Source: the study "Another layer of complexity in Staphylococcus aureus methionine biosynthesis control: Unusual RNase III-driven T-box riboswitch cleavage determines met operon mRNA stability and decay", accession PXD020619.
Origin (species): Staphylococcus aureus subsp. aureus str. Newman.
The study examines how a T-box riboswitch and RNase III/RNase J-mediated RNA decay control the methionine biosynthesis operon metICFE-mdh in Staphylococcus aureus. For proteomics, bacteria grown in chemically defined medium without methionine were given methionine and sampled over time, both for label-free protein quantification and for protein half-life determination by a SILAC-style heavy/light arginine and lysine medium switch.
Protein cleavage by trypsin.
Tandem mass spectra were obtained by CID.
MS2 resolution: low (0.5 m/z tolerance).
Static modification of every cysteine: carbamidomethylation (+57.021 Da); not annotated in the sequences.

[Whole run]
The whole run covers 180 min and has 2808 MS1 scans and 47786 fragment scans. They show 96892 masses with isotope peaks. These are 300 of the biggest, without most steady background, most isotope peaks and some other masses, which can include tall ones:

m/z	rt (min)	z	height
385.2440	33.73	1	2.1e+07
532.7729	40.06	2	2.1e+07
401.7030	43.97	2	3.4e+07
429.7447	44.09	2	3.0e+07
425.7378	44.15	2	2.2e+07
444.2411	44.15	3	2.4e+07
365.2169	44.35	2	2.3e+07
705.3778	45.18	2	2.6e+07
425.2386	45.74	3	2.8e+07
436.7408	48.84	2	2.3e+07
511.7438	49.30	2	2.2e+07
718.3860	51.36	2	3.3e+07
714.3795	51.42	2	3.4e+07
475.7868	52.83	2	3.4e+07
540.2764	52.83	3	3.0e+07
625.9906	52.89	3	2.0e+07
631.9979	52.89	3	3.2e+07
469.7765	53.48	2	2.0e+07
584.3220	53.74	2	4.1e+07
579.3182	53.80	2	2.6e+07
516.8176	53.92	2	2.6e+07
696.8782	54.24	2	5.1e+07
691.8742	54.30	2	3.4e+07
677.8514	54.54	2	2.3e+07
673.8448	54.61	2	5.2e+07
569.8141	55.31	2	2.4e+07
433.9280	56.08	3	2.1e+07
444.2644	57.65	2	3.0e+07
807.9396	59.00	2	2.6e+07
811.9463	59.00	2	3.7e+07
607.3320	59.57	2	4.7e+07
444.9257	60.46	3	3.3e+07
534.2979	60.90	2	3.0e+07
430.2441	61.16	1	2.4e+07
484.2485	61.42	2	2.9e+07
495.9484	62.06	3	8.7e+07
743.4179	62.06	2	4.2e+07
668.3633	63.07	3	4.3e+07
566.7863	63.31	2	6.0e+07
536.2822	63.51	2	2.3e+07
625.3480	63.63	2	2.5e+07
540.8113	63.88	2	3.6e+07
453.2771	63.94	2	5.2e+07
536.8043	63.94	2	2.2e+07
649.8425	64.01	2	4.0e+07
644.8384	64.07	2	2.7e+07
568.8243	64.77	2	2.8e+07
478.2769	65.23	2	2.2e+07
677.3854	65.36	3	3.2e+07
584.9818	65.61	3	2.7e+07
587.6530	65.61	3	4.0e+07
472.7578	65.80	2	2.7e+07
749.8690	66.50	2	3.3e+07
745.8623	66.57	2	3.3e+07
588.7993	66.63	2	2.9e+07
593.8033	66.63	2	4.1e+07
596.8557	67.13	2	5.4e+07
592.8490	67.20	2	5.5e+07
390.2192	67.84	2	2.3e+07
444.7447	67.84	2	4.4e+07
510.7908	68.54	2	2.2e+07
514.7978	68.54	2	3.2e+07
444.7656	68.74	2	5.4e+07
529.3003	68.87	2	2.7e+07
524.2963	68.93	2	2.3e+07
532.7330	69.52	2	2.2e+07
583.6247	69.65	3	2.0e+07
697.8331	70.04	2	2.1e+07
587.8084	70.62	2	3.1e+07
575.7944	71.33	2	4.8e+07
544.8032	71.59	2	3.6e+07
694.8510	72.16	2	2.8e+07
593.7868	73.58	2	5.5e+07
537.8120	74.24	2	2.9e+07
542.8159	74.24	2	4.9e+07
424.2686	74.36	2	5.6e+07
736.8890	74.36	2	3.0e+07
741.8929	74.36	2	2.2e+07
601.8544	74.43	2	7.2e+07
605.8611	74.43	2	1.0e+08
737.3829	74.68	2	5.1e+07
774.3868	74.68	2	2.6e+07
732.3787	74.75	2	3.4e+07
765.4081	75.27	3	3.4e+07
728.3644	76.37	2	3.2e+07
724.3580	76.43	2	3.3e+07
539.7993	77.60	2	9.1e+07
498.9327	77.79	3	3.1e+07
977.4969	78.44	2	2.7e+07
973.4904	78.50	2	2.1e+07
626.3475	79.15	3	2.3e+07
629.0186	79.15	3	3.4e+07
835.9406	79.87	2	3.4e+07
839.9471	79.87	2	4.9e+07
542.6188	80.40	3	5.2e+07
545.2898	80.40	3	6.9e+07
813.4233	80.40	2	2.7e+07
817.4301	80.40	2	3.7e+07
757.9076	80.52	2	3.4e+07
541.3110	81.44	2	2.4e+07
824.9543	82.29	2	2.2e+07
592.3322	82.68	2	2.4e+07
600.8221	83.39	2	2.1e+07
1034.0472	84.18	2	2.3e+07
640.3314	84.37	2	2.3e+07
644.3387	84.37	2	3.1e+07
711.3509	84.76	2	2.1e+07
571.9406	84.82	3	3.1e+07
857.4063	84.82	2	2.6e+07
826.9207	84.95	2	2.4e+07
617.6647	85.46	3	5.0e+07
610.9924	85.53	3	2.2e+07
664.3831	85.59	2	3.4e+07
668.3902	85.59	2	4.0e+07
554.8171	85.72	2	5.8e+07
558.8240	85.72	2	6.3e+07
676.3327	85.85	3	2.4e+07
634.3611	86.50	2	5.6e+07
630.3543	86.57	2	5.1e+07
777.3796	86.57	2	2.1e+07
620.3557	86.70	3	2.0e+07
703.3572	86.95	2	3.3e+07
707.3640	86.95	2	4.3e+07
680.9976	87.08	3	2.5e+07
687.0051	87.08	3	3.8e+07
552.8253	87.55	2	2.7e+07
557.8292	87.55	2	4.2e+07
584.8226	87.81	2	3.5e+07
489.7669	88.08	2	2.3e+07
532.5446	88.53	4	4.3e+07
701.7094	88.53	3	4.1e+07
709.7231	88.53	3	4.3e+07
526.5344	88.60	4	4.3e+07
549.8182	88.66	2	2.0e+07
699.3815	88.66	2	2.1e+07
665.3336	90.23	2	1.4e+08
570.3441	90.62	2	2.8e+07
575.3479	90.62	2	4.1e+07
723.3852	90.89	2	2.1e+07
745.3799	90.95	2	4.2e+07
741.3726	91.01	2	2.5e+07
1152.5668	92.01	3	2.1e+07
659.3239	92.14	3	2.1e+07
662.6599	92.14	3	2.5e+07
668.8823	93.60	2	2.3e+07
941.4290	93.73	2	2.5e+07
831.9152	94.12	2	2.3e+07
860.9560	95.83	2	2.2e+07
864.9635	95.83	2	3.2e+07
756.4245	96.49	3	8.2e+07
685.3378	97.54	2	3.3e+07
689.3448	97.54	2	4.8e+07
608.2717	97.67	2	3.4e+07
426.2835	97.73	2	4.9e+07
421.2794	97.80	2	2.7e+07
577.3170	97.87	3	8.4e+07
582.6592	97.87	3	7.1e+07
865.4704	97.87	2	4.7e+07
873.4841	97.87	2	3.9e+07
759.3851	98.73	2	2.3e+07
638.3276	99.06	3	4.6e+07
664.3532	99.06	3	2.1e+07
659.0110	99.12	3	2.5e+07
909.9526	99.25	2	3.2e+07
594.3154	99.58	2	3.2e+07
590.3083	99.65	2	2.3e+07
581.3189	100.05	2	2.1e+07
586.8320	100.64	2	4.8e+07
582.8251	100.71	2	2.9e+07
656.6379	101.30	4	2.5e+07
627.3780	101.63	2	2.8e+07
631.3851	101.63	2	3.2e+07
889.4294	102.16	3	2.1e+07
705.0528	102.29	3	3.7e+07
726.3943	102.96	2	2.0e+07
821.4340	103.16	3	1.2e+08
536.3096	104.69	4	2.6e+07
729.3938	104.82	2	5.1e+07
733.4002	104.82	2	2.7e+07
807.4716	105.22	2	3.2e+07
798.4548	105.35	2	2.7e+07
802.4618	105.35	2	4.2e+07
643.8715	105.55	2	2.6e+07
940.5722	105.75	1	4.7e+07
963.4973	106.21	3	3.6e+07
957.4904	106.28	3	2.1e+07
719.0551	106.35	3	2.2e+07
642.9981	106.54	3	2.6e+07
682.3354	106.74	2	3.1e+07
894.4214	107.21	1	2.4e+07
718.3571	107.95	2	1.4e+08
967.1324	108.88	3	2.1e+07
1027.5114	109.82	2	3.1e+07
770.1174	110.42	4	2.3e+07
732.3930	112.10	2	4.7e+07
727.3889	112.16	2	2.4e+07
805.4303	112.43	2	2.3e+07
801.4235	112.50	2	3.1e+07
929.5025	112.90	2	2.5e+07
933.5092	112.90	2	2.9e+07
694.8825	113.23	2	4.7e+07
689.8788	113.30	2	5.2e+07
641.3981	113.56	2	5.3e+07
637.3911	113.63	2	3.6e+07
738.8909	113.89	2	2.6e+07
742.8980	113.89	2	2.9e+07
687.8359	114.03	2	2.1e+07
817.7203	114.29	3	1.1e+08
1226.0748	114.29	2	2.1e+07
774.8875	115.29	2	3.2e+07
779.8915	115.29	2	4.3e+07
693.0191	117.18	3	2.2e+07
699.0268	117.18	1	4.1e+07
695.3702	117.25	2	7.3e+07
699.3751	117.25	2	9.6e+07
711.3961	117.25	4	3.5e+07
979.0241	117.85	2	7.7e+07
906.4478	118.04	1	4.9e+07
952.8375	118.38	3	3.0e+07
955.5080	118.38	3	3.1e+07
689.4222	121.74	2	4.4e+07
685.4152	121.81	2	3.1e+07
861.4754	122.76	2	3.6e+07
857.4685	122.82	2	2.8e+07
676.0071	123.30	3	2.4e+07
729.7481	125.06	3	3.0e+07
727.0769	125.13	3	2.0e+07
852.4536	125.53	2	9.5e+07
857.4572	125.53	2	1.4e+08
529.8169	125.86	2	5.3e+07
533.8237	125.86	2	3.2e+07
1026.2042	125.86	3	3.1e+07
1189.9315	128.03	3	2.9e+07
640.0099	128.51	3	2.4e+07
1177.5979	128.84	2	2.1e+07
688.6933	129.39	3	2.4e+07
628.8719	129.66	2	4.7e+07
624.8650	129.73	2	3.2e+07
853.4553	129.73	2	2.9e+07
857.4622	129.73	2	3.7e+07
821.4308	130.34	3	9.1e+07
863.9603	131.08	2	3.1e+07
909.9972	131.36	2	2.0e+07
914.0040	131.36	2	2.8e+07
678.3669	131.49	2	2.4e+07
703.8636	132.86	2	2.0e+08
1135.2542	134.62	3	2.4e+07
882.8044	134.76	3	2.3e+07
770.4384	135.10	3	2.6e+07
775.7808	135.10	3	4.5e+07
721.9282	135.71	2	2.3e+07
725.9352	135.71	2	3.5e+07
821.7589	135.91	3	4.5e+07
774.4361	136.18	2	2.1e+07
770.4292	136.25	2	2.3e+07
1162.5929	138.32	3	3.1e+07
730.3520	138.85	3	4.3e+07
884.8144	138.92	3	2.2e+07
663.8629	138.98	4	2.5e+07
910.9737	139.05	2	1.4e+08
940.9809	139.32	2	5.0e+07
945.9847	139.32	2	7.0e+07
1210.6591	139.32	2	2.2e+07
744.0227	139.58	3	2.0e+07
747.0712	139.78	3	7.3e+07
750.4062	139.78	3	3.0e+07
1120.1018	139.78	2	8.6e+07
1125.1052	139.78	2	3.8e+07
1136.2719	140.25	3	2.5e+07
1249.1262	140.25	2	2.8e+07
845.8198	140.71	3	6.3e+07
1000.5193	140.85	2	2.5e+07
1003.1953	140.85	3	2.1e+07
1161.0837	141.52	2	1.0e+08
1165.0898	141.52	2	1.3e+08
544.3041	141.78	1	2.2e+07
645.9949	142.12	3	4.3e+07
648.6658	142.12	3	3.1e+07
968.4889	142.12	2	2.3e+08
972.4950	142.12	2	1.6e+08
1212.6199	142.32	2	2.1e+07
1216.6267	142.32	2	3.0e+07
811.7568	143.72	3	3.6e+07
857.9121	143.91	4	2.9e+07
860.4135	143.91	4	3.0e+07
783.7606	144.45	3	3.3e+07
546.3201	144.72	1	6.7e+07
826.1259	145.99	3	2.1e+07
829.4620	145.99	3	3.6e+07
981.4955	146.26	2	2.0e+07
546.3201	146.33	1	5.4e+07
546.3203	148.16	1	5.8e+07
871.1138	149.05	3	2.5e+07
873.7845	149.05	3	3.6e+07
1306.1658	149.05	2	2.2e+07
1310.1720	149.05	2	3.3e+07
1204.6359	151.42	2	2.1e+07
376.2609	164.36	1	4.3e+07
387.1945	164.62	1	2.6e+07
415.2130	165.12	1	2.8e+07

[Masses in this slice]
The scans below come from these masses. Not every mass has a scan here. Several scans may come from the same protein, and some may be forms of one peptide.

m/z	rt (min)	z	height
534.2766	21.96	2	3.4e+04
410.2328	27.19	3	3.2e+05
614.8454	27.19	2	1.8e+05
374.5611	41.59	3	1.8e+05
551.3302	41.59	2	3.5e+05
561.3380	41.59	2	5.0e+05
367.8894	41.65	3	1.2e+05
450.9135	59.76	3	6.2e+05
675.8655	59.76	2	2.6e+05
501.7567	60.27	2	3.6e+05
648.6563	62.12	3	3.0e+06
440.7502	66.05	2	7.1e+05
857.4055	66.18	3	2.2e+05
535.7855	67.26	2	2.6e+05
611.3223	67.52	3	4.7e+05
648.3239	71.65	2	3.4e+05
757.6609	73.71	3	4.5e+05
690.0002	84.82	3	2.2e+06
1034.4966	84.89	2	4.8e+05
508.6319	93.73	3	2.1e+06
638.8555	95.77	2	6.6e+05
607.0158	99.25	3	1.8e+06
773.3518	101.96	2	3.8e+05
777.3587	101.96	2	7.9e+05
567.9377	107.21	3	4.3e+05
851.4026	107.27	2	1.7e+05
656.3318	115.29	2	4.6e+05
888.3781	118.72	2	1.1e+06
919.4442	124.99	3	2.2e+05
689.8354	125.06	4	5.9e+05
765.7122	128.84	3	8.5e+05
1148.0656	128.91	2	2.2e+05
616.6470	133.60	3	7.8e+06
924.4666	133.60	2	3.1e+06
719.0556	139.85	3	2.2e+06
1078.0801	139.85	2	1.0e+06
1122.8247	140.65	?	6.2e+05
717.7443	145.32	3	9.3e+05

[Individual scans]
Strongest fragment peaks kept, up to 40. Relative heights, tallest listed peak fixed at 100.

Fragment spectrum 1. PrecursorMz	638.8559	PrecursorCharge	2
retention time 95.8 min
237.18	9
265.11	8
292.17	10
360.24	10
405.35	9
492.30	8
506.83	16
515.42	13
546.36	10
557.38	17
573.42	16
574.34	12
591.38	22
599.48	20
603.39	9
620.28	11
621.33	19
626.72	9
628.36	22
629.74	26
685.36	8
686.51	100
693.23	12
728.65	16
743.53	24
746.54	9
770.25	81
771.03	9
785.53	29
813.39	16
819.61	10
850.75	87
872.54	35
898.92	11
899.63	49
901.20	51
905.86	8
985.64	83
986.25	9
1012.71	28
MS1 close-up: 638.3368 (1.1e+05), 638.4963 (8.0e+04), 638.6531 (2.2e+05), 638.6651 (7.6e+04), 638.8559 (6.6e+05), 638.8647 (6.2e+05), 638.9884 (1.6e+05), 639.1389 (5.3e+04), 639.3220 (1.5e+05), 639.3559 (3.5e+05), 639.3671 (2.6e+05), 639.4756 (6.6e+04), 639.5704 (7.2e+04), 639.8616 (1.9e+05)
Best candidate: YTINVSPFLSK[Label:13C(6)15N(2)]
Confidence: 99%
Source protein: Staphopain A (sspP, P65825)
Peak annotations: a2 237.18; b2 265.11; b3-H2O 360.24; b4 492.30; y9++ 506.83; y10++ 557.38; b5-H2O 573.42; b5 591.38; y5 599.48; y6 686.51; y7 785.53; y8 899.63; y9 1012.71

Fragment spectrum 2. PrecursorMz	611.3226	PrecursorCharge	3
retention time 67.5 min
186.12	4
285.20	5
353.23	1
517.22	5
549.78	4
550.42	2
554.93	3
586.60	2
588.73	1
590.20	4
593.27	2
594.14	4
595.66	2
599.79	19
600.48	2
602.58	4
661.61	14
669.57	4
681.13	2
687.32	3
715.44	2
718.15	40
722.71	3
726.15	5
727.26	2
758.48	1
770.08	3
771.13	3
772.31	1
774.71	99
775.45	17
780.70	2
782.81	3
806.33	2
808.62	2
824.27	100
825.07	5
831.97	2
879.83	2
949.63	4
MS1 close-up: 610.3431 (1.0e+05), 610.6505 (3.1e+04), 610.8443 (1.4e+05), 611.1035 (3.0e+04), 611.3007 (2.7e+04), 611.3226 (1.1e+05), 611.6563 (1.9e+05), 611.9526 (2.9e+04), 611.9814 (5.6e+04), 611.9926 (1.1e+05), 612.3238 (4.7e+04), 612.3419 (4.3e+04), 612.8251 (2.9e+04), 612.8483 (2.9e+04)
Best candidate: GQVLINNEKDLQEGFK
Confidence: 90%
Source protein: N5-carboxyaminoimidazole ribonucleotide synthase (purK, Q99V32)
Peak annotations: b2 186.12; b3 285.20; y14+++ 549.78; y5-H2O 590.20; y11++ 661.61; y12++ 718.15; b14++ 770.08; y13++ 774.71; y14++ 824.27

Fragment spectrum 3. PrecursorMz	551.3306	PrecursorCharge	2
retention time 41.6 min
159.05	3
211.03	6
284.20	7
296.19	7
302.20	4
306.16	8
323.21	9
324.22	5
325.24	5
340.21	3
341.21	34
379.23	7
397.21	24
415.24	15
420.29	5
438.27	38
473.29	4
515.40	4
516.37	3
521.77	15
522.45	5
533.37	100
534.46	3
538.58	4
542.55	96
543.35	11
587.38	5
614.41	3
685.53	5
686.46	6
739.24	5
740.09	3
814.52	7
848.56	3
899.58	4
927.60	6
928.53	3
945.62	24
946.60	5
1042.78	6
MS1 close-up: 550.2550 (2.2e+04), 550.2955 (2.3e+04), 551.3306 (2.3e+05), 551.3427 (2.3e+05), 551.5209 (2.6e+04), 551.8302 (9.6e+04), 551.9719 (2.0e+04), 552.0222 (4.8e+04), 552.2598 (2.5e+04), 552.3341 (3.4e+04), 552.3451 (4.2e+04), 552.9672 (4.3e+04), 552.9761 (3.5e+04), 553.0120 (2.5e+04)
Best candidate: RPYAVVQLR
Confidence: 99%
Source protein: Methylenetetrahydrofolate--tRNA-(uracil-5-)-methyltransferase TrmFO (trmFO, A6QGF1)
Peak annotations: y8++ 473.29; y4 515.40; precursor-H2O++ 542.55; b5 587.38; y5 614.41; y6 685.53; b6 686.46; b7 814.52; y7 848.56; a8 899.58; b8 927.60; y8 945.62; y8 isotope 946.60

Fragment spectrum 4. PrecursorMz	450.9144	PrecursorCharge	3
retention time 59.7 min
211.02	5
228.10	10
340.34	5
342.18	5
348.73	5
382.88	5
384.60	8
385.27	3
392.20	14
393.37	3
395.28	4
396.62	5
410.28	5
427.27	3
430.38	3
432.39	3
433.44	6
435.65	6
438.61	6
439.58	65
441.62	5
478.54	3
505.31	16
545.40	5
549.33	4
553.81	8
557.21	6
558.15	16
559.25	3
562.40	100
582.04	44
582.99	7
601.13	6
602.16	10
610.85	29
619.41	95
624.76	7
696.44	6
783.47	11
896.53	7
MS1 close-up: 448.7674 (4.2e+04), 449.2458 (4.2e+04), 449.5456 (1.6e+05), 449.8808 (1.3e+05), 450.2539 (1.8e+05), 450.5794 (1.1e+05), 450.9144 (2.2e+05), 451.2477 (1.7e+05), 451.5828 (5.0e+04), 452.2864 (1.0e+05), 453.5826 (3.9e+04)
Best candidate: LNNIISFEQHK[Label:13C(6)15N(2)]
Confidence: 99%
Source protein: Demethylmenaquinone methyltransferase (menG, A6QH20)
Peak annotations: b2 228.10; b3 342.18; y5++ 348.73; y6++ 392.20; y8++ 505.31; y4 549.33; y9++ 562.40; y10++ 619.41; y5 696.44; y6 783.47; y7 896.53

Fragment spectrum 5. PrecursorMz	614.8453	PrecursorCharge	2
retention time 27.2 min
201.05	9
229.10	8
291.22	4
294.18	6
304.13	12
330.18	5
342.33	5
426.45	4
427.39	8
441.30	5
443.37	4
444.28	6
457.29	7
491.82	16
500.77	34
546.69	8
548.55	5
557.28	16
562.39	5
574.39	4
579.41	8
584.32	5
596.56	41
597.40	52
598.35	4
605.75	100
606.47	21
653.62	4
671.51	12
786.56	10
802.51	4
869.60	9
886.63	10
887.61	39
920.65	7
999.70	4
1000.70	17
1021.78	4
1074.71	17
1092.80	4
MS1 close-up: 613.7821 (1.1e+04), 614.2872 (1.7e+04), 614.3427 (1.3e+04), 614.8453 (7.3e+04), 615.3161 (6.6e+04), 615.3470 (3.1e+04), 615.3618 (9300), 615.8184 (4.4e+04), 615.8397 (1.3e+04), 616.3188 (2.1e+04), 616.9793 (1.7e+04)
Best candidate: DIITDEDK[Label:13C(6)15N(2)]K[Label:13C(6)15N(2)]K[Label:13C(6)15N(2)]
Confidence: 99%
Source protein: 3-hydroxy-3-methylglutaryl coenzyme A synthase (mvaS, A0A0H3KAI2)
Peak annotations: b2 229.10; y2 291.22; b3 342.33; y3 427.39; b4 443.37; y7++ 444.28; y8-H2O++ 491.82; y8++ 500.77; y9-H2O++ 548.55; y9++ 557.28; precursor-H2O++ 605.75; y5-H2O 653.62; y5 671.51; y6 786.56; b7 802.51; y7-H2O 869.60; y7 887.61; b8-H2O 920.65; y8 1000.70; b9 1074.71

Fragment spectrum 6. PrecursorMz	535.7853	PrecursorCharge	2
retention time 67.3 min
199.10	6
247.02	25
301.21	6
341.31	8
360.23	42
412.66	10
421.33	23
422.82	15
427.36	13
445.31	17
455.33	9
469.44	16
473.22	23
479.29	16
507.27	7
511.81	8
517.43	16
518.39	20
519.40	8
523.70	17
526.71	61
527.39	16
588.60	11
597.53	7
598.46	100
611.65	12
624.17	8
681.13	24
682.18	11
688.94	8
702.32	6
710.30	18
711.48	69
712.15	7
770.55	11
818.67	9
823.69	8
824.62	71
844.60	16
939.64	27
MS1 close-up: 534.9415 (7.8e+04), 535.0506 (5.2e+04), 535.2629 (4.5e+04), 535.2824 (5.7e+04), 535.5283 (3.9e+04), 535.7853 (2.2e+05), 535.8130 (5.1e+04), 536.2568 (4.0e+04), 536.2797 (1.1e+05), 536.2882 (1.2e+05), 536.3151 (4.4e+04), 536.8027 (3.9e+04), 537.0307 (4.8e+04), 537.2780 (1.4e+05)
Best candidate: MDLIEQSVK[Label:13C(6)15N(2)]
Confidence: 99%
Source protein: Phosphopantetheine adenylyltransferase (coaD, A6QFX8)
Peak annotations: b2 247.02; y3 341.31; b3 360.23; a4 445.31; b4-H2O 455.33; y4 469.44; b4 473.22; precursor-H2O++ 526.71; y5 598.46; y6 711.48; y7 824.62; y8 939.64

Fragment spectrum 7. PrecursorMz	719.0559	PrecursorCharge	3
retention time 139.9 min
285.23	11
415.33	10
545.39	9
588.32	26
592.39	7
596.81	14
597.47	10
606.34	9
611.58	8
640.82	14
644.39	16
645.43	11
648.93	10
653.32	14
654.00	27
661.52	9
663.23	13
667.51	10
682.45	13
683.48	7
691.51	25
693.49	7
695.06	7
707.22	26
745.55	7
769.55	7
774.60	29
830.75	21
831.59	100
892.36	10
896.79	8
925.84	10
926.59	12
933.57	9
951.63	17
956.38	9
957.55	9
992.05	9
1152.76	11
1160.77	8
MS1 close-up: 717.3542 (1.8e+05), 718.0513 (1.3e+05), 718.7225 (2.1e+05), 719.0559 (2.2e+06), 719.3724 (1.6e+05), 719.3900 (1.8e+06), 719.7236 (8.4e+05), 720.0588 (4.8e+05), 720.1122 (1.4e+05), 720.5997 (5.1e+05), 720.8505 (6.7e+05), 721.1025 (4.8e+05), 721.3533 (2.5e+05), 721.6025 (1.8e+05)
Best candidate: ESTDIDK[Label:13C(6)15N(2)]AIETLGYPFIVK[Label:13C(6)15N(2)]
Confidence: 90%
Source protein: N5-carboxyaminoimidazole ribonucleotide synthase (purK, Q99V32)
Peak annotations: y10++ 588.32; b11-H2O++ 597.47; b11++ 606.34; y5 611.58; y11++ 644.39; b12-H2O++ 654.00; b12++ 663.23; b13-H2O++ 682.45; b13++ 691.51; a7 769.55; y6 774.60; y7 831.59; y8-H2O 926.59; b17++ 951.63; b18-H2O++ 992.05

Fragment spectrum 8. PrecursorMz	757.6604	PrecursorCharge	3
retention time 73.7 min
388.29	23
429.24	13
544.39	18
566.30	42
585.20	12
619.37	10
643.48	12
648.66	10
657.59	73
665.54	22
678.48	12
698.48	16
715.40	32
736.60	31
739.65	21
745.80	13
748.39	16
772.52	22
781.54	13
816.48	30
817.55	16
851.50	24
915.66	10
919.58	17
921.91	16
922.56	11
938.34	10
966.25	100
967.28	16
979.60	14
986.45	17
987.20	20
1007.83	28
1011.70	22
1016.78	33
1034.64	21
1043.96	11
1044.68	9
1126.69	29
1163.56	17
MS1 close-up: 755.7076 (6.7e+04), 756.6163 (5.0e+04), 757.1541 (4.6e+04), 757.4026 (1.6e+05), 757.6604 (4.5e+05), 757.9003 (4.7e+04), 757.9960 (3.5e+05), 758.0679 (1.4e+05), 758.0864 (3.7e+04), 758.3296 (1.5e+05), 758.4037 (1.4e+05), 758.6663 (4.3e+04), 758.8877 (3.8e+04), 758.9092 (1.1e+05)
Best candidate: R[Label:13C(6)15N(4)]FDDVEFDEEQDAVHEDR[Label:13C(6)15N(4)]
Confidence: 99%
Source protein: 3-hydroxy-3-methylglutaryl coenzyme A synthase (mvaS, A0A0H3KAI2)
Peak annotations: y3 or b3 429.24; b4 544.39; y4 566.30; y10++ 619.37; b5 643.48; y5 665.54; y6 736.60; b6 772.52; y7 851.50; b7 919.58; y15++ or b15++ 921.91; y8 or y16++ 979.60; b16++ 986.45; b8 1034.64; b17++ or y17-H2O++ 1043.96; b9 1163.56

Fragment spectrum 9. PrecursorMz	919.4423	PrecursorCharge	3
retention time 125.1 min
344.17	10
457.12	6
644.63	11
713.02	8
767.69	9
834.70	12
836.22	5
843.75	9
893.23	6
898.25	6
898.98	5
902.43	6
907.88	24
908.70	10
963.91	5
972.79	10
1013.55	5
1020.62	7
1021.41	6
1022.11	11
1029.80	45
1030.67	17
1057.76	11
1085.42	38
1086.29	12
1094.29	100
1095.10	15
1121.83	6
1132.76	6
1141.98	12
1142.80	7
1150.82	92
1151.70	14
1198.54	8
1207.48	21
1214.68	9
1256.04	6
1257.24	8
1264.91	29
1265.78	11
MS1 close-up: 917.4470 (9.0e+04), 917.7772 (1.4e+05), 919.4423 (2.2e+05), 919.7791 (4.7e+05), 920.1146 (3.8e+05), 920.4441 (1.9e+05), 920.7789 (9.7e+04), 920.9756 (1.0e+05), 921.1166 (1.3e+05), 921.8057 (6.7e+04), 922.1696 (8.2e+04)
Best candidate: DLDLLENEFNEHPEWHLHIYGK[Label:13C(6)15N(2)]
Confidence: 90%
Source protein: N5-carboxyaminoimidazole ribonucleotide synthase (purK, Q99V32)
Peak annotations: b3 344.17; b4 457.12; y10++ 644.63; y11++ 713.02; y18+++ 767.69; y13++ 834.70; y14-H2O++ 898.98; y14++ 907.88; y15++ 972.79; y16-H2O++ 1020.62; y16++ 1029.80; b17-H2O++ 1057.76; y17-H2O++ or y17-NH3++ 1085.42; y17++ 1094.29; y18++ 1150.82; y19-NH3++ or y19-H2O++ 1198.54; y19++ 1207.48; y20++ 1264.91

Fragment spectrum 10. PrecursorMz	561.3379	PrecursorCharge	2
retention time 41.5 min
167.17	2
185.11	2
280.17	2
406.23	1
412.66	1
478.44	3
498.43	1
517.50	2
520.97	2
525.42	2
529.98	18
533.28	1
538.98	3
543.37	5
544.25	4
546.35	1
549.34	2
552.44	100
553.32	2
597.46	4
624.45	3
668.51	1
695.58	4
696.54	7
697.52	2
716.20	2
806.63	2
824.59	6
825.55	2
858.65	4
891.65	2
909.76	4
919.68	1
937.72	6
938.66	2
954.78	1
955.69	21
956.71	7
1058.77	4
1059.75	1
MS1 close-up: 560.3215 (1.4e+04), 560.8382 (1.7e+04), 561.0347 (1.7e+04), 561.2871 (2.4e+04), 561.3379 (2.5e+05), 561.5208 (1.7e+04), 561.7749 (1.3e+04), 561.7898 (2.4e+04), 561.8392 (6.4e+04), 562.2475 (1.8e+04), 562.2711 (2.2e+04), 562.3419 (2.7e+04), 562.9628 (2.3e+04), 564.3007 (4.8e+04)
Best candidate: R[Label:13C(6)15N(4)]PYAVVQLR[Label:13C(6)15N(4)]
Confidence: 99%
Source protein: Methylenetetrahydrofolate--tRNA-(uracil-5-)-methyltransferase TrmFO (trmFO, A6QGF1)
Peak annotations: y8++ 478.44; b4 498.43; precursor-H2O++ 552.44; b5 597.46; y5 624.45; y6 695.58; b6 696.54; b6 isotope 697.52; b7-H2O 806.63; b7 824.59; b7 isotope 825.55; y7 858.65; a8 909.76; b8-H2O 919.68; b8 937.72; y8 955.69; y8 isotope 956.71

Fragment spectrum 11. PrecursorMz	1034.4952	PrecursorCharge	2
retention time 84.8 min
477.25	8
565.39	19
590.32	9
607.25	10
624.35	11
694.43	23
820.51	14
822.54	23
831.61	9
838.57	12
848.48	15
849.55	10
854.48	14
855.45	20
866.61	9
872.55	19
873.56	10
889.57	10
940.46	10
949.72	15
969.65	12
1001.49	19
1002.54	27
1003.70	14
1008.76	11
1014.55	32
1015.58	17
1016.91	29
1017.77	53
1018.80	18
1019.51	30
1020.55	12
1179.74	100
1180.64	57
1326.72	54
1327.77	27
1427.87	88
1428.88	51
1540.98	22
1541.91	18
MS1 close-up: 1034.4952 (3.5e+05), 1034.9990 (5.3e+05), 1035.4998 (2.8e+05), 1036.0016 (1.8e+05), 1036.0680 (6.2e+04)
Best candidate: GNNNQITFFPLQENEHR[Label:13C(6)15N(4)]
Confidence: 90%
Source protein: N5-carboxyaminoimidazole ribonucleotide synthase (purK, Q99V32)
Peak annotations: y4 565.39; b6-NH3 624.35; y5 694.43; y6 822.54; b8-NH3 872.55; b8-NH3 isotope 873.56; b8 889.57; b9-NH3 1019.51; b9-NH3 isotope 1020.55; y9 1179.74; y9 isotope 1180.64; y10 1326.72; y10 isotope 1327.77; y11 1427.87; y11 isotope 1428.88; y12 1540.98; y12 isotope 1541.91

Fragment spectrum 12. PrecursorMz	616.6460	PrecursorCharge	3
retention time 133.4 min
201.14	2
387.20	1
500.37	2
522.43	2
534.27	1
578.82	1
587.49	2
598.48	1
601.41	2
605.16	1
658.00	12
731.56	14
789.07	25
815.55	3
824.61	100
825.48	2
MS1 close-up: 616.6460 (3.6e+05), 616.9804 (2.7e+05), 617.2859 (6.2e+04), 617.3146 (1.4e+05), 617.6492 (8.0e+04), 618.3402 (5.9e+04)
Best candidate: SLADFASLCFHVPFTK[Label:13C(6)15N(2)]
Confidence: 99%
Source protein: 3-hydroxy-3-methylglutaryl coenzyme A synthase (mvaS, A0A0H3KAI2)
Peak annotations: b2 201.14; b4 387.20; y8++ 522.43; b5 534.27; y11++ 658.00; y12++ 731.56; y13++ 789.07; y14-H2O++ 815.55; y14++ 824.61

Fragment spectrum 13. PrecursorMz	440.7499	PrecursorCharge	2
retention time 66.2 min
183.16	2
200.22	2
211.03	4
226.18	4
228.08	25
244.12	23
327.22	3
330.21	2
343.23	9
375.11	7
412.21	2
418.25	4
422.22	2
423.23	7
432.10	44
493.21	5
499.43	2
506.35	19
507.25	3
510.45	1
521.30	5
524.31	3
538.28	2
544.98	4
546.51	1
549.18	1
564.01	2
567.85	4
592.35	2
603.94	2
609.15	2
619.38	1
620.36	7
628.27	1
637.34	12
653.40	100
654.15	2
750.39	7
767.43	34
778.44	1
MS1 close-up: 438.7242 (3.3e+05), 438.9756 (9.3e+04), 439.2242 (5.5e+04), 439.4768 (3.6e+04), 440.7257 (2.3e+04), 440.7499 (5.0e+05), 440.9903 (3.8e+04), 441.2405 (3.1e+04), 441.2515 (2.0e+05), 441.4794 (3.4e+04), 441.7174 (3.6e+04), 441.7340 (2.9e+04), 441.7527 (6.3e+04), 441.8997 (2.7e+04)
Best candidate: INFYVPK
Confidence: 99%
Source protein: 3-hydroxy-3-methylglutaryl coenzyme A synthase (mvaS, A0A0H3KAI2)
Peak annotations: b2-NH3 211.03; y2-H2O 226.18; b2 228.08; y2 244.12; y5++ 327.22; y3 343.23; b3 375.11; precursor-H2O++ 432.10; y4 506.35; y4 isotope 507.25; b4-NH3 521.30; b4 538.28; b5-NH3 620.36; b5 637.34; y5 653.40; y6-NH3 750.39; y6 767.43

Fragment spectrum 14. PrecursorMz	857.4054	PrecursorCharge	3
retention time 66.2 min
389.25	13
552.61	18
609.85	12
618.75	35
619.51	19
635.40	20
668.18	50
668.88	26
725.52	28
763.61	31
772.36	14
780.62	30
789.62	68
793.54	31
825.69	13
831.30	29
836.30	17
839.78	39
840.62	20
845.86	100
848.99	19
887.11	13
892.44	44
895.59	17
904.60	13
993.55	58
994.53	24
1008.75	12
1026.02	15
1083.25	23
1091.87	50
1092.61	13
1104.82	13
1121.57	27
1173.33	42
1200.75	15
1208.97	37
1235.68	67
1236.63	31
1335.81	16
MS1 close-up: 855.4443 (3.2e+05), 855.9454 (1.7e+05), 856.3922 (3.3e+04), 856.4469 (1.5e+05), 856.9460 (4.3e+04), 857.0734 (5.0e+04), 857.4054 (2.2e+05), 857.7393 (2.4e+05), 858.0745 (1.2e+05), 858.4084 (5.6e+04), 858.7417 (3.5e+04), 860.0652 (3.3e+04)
Best candidate: K[Label:13C(6)15N(2)]MGHMTVLTNDVNQTEQDMYAK[Label:13C(6)15N(2)]
Confidence: 99%
Source protein: N5-carboxyaminoimidazole ribonucleotide synthase (purK, Q99V32)
Peak annotations: y3 389.25; b11-H2O++ 609.85; b11++ or y10++ 618.75; y5 635.40; y11++ 668.18; y12++ or b13++ 725.52; y6 763.61; b14-H2O++ 780.62; b14++ 789.62; b7 793.54; b15++ 839.78; y7 892.44; b16-H2O++ 895.59; b16++ 904.60; y8 993.55; y8 isotope 994.53; b18++ 1026.02; b19++ 1091.87; y9 1121.57; b20++ 1173.33; b21++ 1208.97; y10 1235.68; y10 isotope 1236.63; b12 1335.81

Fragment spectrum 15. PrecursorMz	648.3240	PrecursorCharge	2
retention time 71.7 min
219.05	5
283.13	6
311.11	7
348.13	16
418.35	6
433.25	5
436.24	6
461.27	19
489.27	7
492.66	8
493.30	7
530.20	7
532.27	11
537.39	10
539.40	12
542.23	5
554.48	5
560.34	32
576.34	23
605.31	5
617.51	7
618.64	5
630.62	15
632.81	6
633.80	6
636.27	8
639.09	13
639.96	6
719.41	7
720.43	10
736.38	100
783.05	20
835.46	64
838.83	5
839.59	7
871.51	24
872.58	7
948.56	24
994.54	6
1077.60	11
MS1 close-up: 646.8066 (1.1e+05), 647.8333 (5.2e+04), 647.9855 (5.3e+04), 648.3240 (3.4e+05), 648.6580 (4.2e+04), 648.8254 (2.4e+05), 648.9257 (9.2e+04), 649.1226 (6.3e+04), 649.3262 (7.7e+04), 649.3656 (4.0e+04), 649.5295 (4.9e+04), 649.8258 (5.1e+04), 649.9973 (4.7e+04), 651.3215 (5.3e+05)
Best candidate: FAELVCSNSLR
Confidence: 99%
Source protein: Methylenetetrahydrofolate--tRNA-(uracil-5-)-methyltransferase TrmFO (trmFO, A6QGF1)
Peak annotations: b2 219.05; b3 348.13; y7++ 418.35; a4 433.25; b4 461.27; y4 489.27; y9++ 539.40; b5-H2O 542.23; b5 560.34; y5 576.34; y6-NH3 719.41; b6 720.43; y6 736.38; y7 835.46; y8 948.56; y9 1077.60

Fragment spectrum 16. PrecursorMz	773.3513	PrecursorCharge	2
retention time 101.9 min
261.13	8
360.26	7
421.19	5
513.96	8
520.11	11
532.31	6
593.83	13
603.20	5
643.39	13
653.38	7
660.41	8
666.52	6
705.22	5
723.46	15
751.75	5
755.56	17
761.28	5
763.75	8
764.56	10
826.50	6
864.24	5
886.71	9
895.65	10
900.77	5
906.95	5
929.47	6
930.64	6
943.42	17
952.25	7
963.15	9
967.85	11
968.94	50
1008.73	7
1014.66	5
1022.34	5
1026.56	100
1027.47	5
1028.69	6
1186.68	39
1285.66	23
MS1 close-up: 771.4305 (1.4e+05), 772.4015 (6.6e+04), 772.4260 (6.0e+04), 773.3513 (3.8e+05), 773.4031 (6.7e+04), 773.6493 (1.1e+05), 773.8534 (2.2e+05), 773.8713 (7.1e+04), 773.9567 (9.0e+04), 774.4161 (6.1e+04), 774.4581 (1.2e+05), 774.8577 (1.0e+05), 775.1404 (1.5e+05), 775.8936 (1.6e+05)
Best candidate: MEVCPYLEETFK
Confidence: 99%
Source protein: HTH hxlR-type domain-containing protein (NWMN_2027, A0A0H3K9R2)
Peak annotations: b2 261.13; b3 360.26; y8++ 513.96; b4 520.11; y9++ 593.83; y10++ 643.39; y5 653.38; precursor-H2O++ 764.56; y7 929.47; b8 1022.34; y8 1026.56; y8 isotope 1027.47; y9 1186.68; y10 1285.66

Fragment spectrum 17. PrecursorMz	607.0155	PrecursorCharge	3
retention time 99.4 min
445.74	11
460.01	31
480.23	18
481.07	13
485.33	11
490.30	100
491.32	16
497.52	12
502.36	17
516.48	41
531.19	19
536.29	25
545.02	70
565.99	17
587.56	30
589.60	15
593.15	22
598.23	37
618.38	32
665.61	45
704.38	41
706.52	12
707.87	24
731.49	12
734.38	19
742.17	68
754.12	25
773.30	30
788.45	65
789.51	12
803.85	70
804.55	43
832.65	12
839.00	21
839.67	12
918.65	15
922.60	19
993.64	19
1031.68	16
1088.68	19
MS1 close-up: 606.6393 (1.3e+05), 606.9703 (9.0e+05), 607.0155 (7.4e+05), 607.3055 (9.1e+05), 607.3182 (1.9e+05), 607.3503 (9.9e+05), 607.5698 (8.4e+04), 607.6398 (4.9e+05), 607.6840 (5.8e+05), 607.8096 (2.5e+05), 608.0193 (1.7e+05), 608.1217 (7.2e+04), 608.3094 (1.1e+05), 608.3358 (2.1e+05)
Best candidate: AAAVQIHNLLGIQPFAR
Confidence: 99%
Source protein: 3-hydroxy-3-methylglutaryl coenzyme A synthase (mvaS, A0A0H3KAI2)
Peak annotations: b9++ 460.01; y4 490.30; y4 isotope 491.32; b10++ 516.48; b11++ 545.02; y5 618.38; b13++ 665.61; y6 731.49; y13++ 754.12; y7 788.45; y7 isotope 789.51; y14++ 803.85; y15++ 839.00; b9 918.65; b10 1031.68; b11 1088.68

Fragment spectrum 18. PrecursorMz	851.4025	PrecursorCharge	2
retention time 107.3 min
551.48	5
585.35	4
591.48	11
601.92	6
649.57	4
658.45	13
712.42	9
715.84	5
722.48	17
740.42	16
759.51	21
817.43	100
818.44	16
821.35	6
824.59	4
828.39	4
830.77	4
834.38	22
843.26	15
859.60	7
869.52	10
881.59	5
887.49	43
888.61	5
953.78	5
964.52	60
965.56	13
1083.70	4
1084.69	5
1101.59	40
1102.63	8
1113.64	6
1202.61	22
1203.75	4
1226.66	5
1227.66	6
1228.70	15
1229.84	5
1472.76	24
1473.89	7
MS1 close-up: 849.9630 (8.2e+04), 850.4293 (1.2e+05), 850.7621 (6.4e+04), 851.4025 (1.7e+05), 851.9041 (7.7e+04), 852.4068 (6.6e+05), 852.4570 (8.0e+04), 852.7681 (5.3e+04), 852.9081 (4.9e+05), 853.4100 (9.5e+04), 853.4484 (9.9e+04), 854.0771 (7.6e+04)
Best candidate: ETMIGSMAYYISHAK
Confidence: 90%
Source protein: Methylenetetrahydrofolate--tRNA-(uracil-5-)-methyltransferase TrmFO (trmFO, A6QGF1)
Peak annotations: b8 821.35; precursor-NH3++ 843.26; y7 881.59; y9 1083.70; y11 1227.66

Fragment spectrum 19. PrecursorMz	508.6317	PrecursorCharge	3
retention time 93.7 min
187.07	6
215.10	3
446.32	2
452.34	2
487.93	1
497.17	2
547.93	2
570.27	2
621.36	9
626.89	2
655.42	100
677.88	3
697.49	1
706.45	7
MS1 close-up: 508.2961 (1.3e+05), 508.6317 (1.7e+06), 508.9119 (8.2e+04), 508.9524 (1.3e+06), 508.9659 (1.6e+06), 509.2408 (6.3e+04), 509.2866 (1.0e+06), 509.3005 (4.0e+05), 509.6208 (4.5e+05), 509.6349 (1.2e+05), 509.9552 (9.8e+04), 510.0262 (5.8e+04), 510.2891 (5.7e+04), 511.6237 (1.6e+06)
Best candidate: TIGIDK[Label:13C(6)15N(2)]INFYVPK[Label:13C(6)15N(2)]
Confidence: 40%
Close rivals: TLGIDK[Label:13C(6)15N(2)]INFYVPK[Label:13C(6)15N(2)], 40%
Leucine and isoleucine cannot be told apart here.
Source protein: 3-hydroxy-3-methylglutaryl coenzyme A synthase (mvaS, A0A0H3KAI2)
Peak annotations under the best match: a2 187.07; b2 215.10; y9++ 570.27; y11++ 655.42

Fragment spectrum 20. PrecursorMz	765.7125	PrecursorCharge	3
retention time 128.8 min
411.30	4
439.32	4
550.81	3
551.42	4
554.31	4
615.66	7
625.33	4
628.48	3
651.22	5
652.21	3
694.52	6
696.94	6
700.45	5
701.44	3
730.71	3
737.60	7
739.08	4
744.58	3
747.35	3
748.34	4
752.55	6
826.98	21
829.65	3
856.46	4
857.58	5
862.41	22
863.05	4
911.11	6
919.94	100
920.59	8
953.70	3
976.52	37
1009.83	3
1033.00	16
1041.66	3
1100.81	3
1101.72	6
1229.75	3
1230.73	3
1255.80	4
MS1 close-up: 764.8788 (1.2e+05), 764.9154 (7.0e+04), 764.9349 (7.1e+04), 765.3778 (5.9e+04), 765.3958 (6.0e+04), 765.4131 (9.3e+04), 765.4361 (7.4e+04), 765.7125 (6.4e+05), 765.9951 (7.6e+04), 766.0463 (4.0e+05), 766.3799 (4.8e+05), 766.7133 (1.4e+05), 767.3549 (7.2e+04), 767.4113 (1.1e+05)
Best candidate: ETLIDAMEHPEEYPQLTIR[Label:13C(6)15N(4)]
Confidence: 90%
Source protein: Formate acetyltransferase (pflB, Q99WZ7)
Peak annotations: b4-H2O 439.32; b5-H2O 554.31; y10++ 628.48; y11++ 696.94; y6 737.60; y13++ 826.98; y14++ 862.41; y15++ 919.94; y16++ 976.52; y17++ 1033.00; y10 1255.80

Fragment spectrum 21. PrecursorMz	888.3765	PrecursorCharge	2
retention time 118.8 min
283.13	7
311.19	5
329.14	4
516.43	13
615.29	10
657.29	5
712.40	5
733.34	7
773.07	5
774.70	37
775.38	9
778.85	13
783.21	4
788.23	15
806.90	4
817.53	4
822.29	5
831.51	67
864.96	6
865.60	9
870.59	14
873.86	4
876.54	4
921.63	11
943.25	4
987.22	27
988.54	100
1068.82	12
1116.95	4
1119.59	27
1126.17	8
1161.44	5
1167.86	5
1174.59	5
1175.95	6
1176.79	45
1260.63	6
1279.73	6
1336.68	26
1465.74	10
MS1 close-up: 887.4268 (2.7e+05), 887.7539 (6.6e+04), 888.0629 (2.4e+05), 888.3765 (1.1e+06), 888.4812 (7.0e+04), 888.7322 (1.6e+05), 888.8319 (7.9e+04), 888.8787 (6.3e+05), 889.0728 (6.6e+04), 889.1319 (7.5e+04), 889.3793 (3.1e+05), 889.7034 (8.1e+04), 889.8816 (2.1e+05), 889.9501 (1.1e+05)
Best candidate: YFEGCMPFEVMAER[Label:13C(6)15N(4)]
Confidence: 99%
Source protein: Methylenetetrahydrofolate--tRNA-(uracil-5-)-methyltransferase TrmFO (trmFO, A6QGF1)
Peak annotations: a2 283.13; b2 311.19; y4 516.43; y5 615.29; b5 657.29; y12++ 733.34; b6 788.23; y13++ 806.90; y8 988.54; y9 1119.59; b9 1161.44; b10 1260.63; y10 1279.73; y11 1336.68; y12 1465.74

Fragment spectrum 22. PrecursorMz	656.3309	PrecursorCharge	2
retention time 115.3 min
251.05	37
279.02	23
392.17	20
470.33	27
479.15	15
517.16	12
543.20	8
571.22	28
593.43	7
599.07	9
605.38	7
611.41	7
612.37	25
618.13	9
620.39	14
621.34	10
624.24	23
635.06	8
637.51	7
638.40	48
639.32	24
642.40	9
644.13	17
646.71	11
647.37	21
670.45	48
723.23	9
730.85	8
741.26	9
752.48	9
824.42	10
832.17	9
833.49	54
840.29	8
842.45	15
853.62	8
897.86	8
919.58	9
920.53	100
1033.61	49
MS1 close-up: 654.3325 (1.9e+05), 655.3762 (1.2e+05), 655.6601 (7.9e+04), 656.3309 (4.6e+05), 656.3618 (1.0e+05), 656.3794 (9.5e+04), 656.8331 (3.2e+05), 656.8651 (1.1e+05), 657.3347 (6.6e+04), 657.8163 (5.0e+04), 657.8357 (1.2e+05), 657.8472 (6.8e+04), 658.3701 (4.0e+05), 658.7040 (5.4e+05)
Best candidate: DYLSYVTSLDK[Label:13C(6)15N(2)]
Confidence: 99%
Source protein: Staphopain A (sspP, P65825)
Peak annotations: a2 251.05; b2 279.02; b3 392.17; y4 470.33; b4 479.15; y5 571.22; y10++ 599.07; b5-H2O 624.24; b5 642.40; precursor-H2O++ 647.37; y6 670.45; b6 741.26; b7-H2O 824.42; y7 833.49; b7 842.45; y8 920.53; y9 1033.61

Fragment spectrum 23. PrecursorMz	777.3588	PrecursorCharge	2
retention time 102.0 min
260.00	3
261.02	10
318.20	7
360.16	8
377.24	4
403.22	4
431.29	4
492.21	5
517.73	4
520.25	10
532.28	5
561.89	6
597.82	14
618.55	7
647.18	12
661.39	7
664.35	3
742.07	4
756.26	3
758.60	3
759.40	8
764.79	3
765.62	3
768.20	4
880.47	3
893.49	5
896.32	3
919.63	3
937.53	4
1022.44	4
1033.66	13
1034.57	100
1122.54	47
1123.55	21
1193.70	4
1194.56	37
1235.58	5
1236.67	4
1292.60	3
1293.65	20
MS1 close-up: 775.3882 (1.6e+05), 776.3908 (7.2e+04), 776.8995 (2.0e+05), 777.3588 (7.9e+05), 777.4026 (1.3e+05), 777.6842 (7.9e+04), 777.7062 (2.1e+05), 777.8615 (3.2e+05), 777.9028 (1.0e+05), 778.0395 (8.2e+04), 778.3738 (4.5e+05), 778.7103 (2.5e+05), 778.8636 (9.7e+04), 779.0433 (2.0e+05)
Compared with scan 16, this peptide measures about 8.01 Da heavier. Recurring here: that scan's b2, b3, b4 and b8. Moved by the same mass, divided by the ion's charge: scan 16's y5 to 661.39, y7 to 937.53, y8 to 1034.57, y8++ to 517.73, y9 to 1194.56.
Best candidate: MEVCPYLEETFK[Label:13C(6)15N(2)]
Confidence: 99%
Source protein: HTH hxlR-type domain-containing protein (NWMN_2027, A0A0H3K9R2)
Peak annotations: b2 261.02; b3 360.16; y3 403.22; a4 492.21; y8++ 517.73; b4 520.25; y4 532.28; y9++ 597.82; y10++ 647.18; y5 661.39; b7 893.49; y7-H2O 919.63; y7 937.53; b8 1022.44; y8 1034.57; y9 1194.56; y10 1293.65

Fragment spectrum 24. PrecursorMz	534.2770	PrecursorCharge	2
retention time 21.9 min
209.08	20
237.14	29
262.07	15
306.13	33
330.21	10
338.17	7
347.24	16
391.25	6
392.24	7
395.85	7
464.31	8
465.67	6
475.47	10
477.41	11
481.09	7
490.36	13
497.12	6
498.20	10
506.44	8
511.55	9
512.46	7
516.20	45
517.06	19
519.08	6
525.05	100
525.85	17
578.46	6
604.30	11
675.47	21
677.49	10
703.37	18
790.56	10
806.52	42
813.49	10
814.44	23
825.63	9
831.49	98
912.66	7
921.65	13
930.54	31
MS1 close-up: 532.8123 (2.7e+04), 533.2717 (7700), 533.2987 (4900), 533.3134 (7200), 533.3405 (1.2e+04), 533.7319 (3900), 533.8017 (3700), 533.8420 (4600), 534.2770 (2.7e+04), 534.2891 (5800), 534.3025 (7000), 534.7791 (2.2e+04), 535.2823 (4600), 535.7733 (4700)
Best candidate: HVQVNVEDK
Confidence: 99%
Source protein: Staphopain A (sspP, P65825)
Peak annotations: a2 209.08; b2 237.14; y2 262.07; b3-H2O 347.24; y3 391.25; b4 464.31; y8++ 465.67; y4 490.36; precursor-H2O++ 525.05; b5 578.46; y5 604.30; b6 677.49; y6 703.37; b7 806.52; y7-H2O 813.49; y7-NH3 814.44; y7 831.49; y8-H2O 912.66; b8 921.65; y8 930.54

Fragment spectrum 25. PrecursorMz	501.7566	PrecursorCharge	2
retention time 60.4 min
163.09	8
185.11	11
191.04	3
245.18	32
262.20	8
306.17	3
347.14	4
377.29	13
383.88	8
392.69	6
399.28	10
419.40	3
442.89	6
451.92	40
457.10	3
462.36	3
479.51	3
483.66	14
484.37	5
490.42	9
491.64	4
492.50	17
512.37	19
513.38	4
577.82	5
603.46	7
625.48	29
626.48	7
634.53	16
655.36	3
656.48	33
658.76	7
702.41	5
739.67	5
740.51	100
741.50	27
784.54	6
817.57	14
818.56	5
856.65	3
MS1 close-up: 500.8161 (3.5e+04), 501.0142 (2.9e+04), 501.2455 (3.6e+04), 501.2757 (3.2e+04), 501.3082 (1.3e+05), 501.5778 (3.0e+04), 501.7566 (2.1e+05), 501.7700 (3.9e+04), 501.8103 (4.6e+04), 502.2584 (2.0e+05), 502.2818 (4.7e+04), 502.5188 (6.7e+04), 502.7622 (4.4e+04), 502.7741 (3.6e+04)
Best candidate: SMQPFGGIR[Label:13C(6)15N(4)]
Confidence: 25%
Source protein: Formate acetyltransferase (pflB, Q99WZ7), if the peptide is right
Peak annotations: y1 185.11; a2 191.04; b3 347.14; y6 656.48; y7 784.54

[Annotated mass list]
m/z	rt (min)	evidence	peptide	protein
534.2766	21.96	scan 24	HVQVNVEDK	sspP
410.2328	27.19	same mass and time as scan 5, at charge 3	DIITDEDK[Label:13C(6)15N(2)]K[Label:13C(6)15N(2)]K[Label:13C(6)15N(2)]	mvaS
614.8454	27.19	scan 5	DIITDEDK[Label:13C(6)15N(2)]K[Label:13C(6)15N(2)]K[Label:13C(6)15N(2)]	mvaS
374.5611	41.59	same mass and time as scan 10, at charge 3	R[Label:13C(6)15N(4)]PYAVVQLR[Label:13C(6)15N(4)]	trmFO
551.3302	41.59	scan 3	RPYAVVQLR	trmFO
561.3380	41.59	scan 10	R[Label:13C(6)15N(4)]PYAVVQLR[Label:13C(6)15N(4)]	trmFO
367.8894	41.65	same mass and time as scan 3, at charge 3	RPYAVVQLR	trmFO
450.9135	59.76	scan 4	LNNIISFEQHK[Label:13C(6)15N(2)]	menG
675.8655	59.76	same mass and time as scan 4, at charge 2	LNNIISFEQHK[Label:13C(6)15N(2)]	menG
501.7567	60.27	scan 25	SMQPFGGIR[Label:13C(6)15N(4)] (only a guess)	pflB, if the peptide is right
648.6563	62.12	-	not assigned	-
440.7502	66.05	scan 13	INFYVPK	mvaS
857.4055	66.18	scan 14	K[Label:13C(6)15N(2)]MGHMTVLTNDVNQTEQDMYAK[Label:13C(6)15N(2)]	purK
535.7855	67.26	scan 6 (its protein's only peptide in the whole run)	MDLIEQSVK[Label:13C(6)15N(2)]	coaD (rests on one peptide)
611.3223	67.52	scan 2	GQVLINNEKDLQEGFK	purK
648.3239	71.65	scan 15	FAELVCSNSLR	trmFO
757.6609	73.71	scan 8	R[Label:13C(6)15N(4)]FDDVEFDEEQDAVHEDR[Label:13C(6)15N(4)]	mvaS
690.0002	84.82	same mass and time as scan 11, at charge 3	GNNNQITFFPLQENEHR[Label:13C(6)15N(4)]	purK
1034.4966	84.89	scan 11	GNNNQITFFPLQENEHR[Label:13C(6)15N(4)]	purK
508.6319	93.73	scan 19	TIGIDK[Label:13C(6)15N(2)]INFYVPK[Label:13C(6)15N(2)] (I or L uncertain)	mvaS
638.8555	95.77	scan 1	YTINVSPFLSK[Label:13C(6)15N(2)]	sspP
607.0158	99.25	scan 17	AAAVQIHNLLGIQPFAR	mvaS
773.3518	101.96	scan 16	MEVCPYLEETFK	HTH hxlR-type domain-containing protein (A0A0H3K9R2)
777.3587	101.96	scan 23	MEVCPYLEETFK[Label:13C(6)15N(2)]	HTH hxlR-type domain-containing protein (A0A0H3K9R2)
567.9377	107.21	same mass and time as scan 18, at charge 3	ETMIGSMAYYISHAK	trmFO
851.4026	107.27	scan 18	ETMIGSMAYYISHAK	trmFO
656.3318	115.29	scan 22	DYLSYVTSLDK[Label:13C(6)15N(2)]	sspP
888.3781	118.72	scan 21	YFEGCMPFEVMAER[Label:13C(6)15N(4)]	trmFO
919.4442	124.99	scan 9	DLDLLENEFNEHPEWHLHIYGK[Label:13C(6)15N(2)]	purK
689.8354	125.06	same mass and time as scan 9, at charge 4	DLDLLENEFNEHPEWHLHIYGK[Label:13C(6)15N(2)]	purK
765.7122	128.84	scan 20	ETLIDAMEHPEEYPQLTIR[Label:13C(6)15N(4)]	pflB
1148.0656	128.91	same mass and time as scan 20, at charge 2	ETLIDAMEHPEEYPQLTIR[Label:13C(6)15N(4)]	pflB
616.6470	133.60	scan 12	SLADFASLCFHVPFTK[Label:13C(6)15N(2)]	mvaS
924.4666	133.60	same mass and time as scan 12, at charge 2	SLADFASLCFHVPFTK[Label:13C(6)15N(2)]	mvaS
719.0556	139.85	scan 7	ESTDIDK[Label:13C(6)15N(2)]AIETLGYPFIVK[Label:13C(6)15N(2)]	purK
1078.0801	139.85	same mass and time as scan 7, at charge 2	ESTDIDK[Label:13C(6)15N(2)]AIETLGYPFIVK[Label:13C(6)15N(2)]	purK
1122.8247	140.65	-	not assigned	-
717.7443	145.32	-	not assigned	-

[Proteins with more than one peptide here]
- Scans 1, 22 and 24: 3 peptides of Staphopain A (sspP, P65825). These scans cover residues 38-46, 59-69 and 128-138 of its 388 residues.
- Scans 2, 7, 9, 11 and 14: 5 peptides of N5-carboxyaminoimidazole ribonucleotide synthase (purK, Q99V32). These scans cover residues 130-148, 158-173, 199-215, 319-340 and 348-369 of its 374 residues.
- Scans 3, 10, 15, 18 and 21: 4 peptides of Methylenetetrahydrofolate--tRNA-(uracil-5-)-methyltransferase TrmFO (trmFO, A6QGF1). These scans cover residues 47-57, 221-234, 257-265 and 374-388 of its 435 residues.
- Scans 5, 8, 12, 13, 17 and 19: 6 peptides of 3-hydroxy-3-methylglutaryl coenzyme A synthase (mvaS, A0A0H3KAI2). These scans cover residues 2-14, 61-70, 87-103, 223-238 and 352-369 of its 388 residues.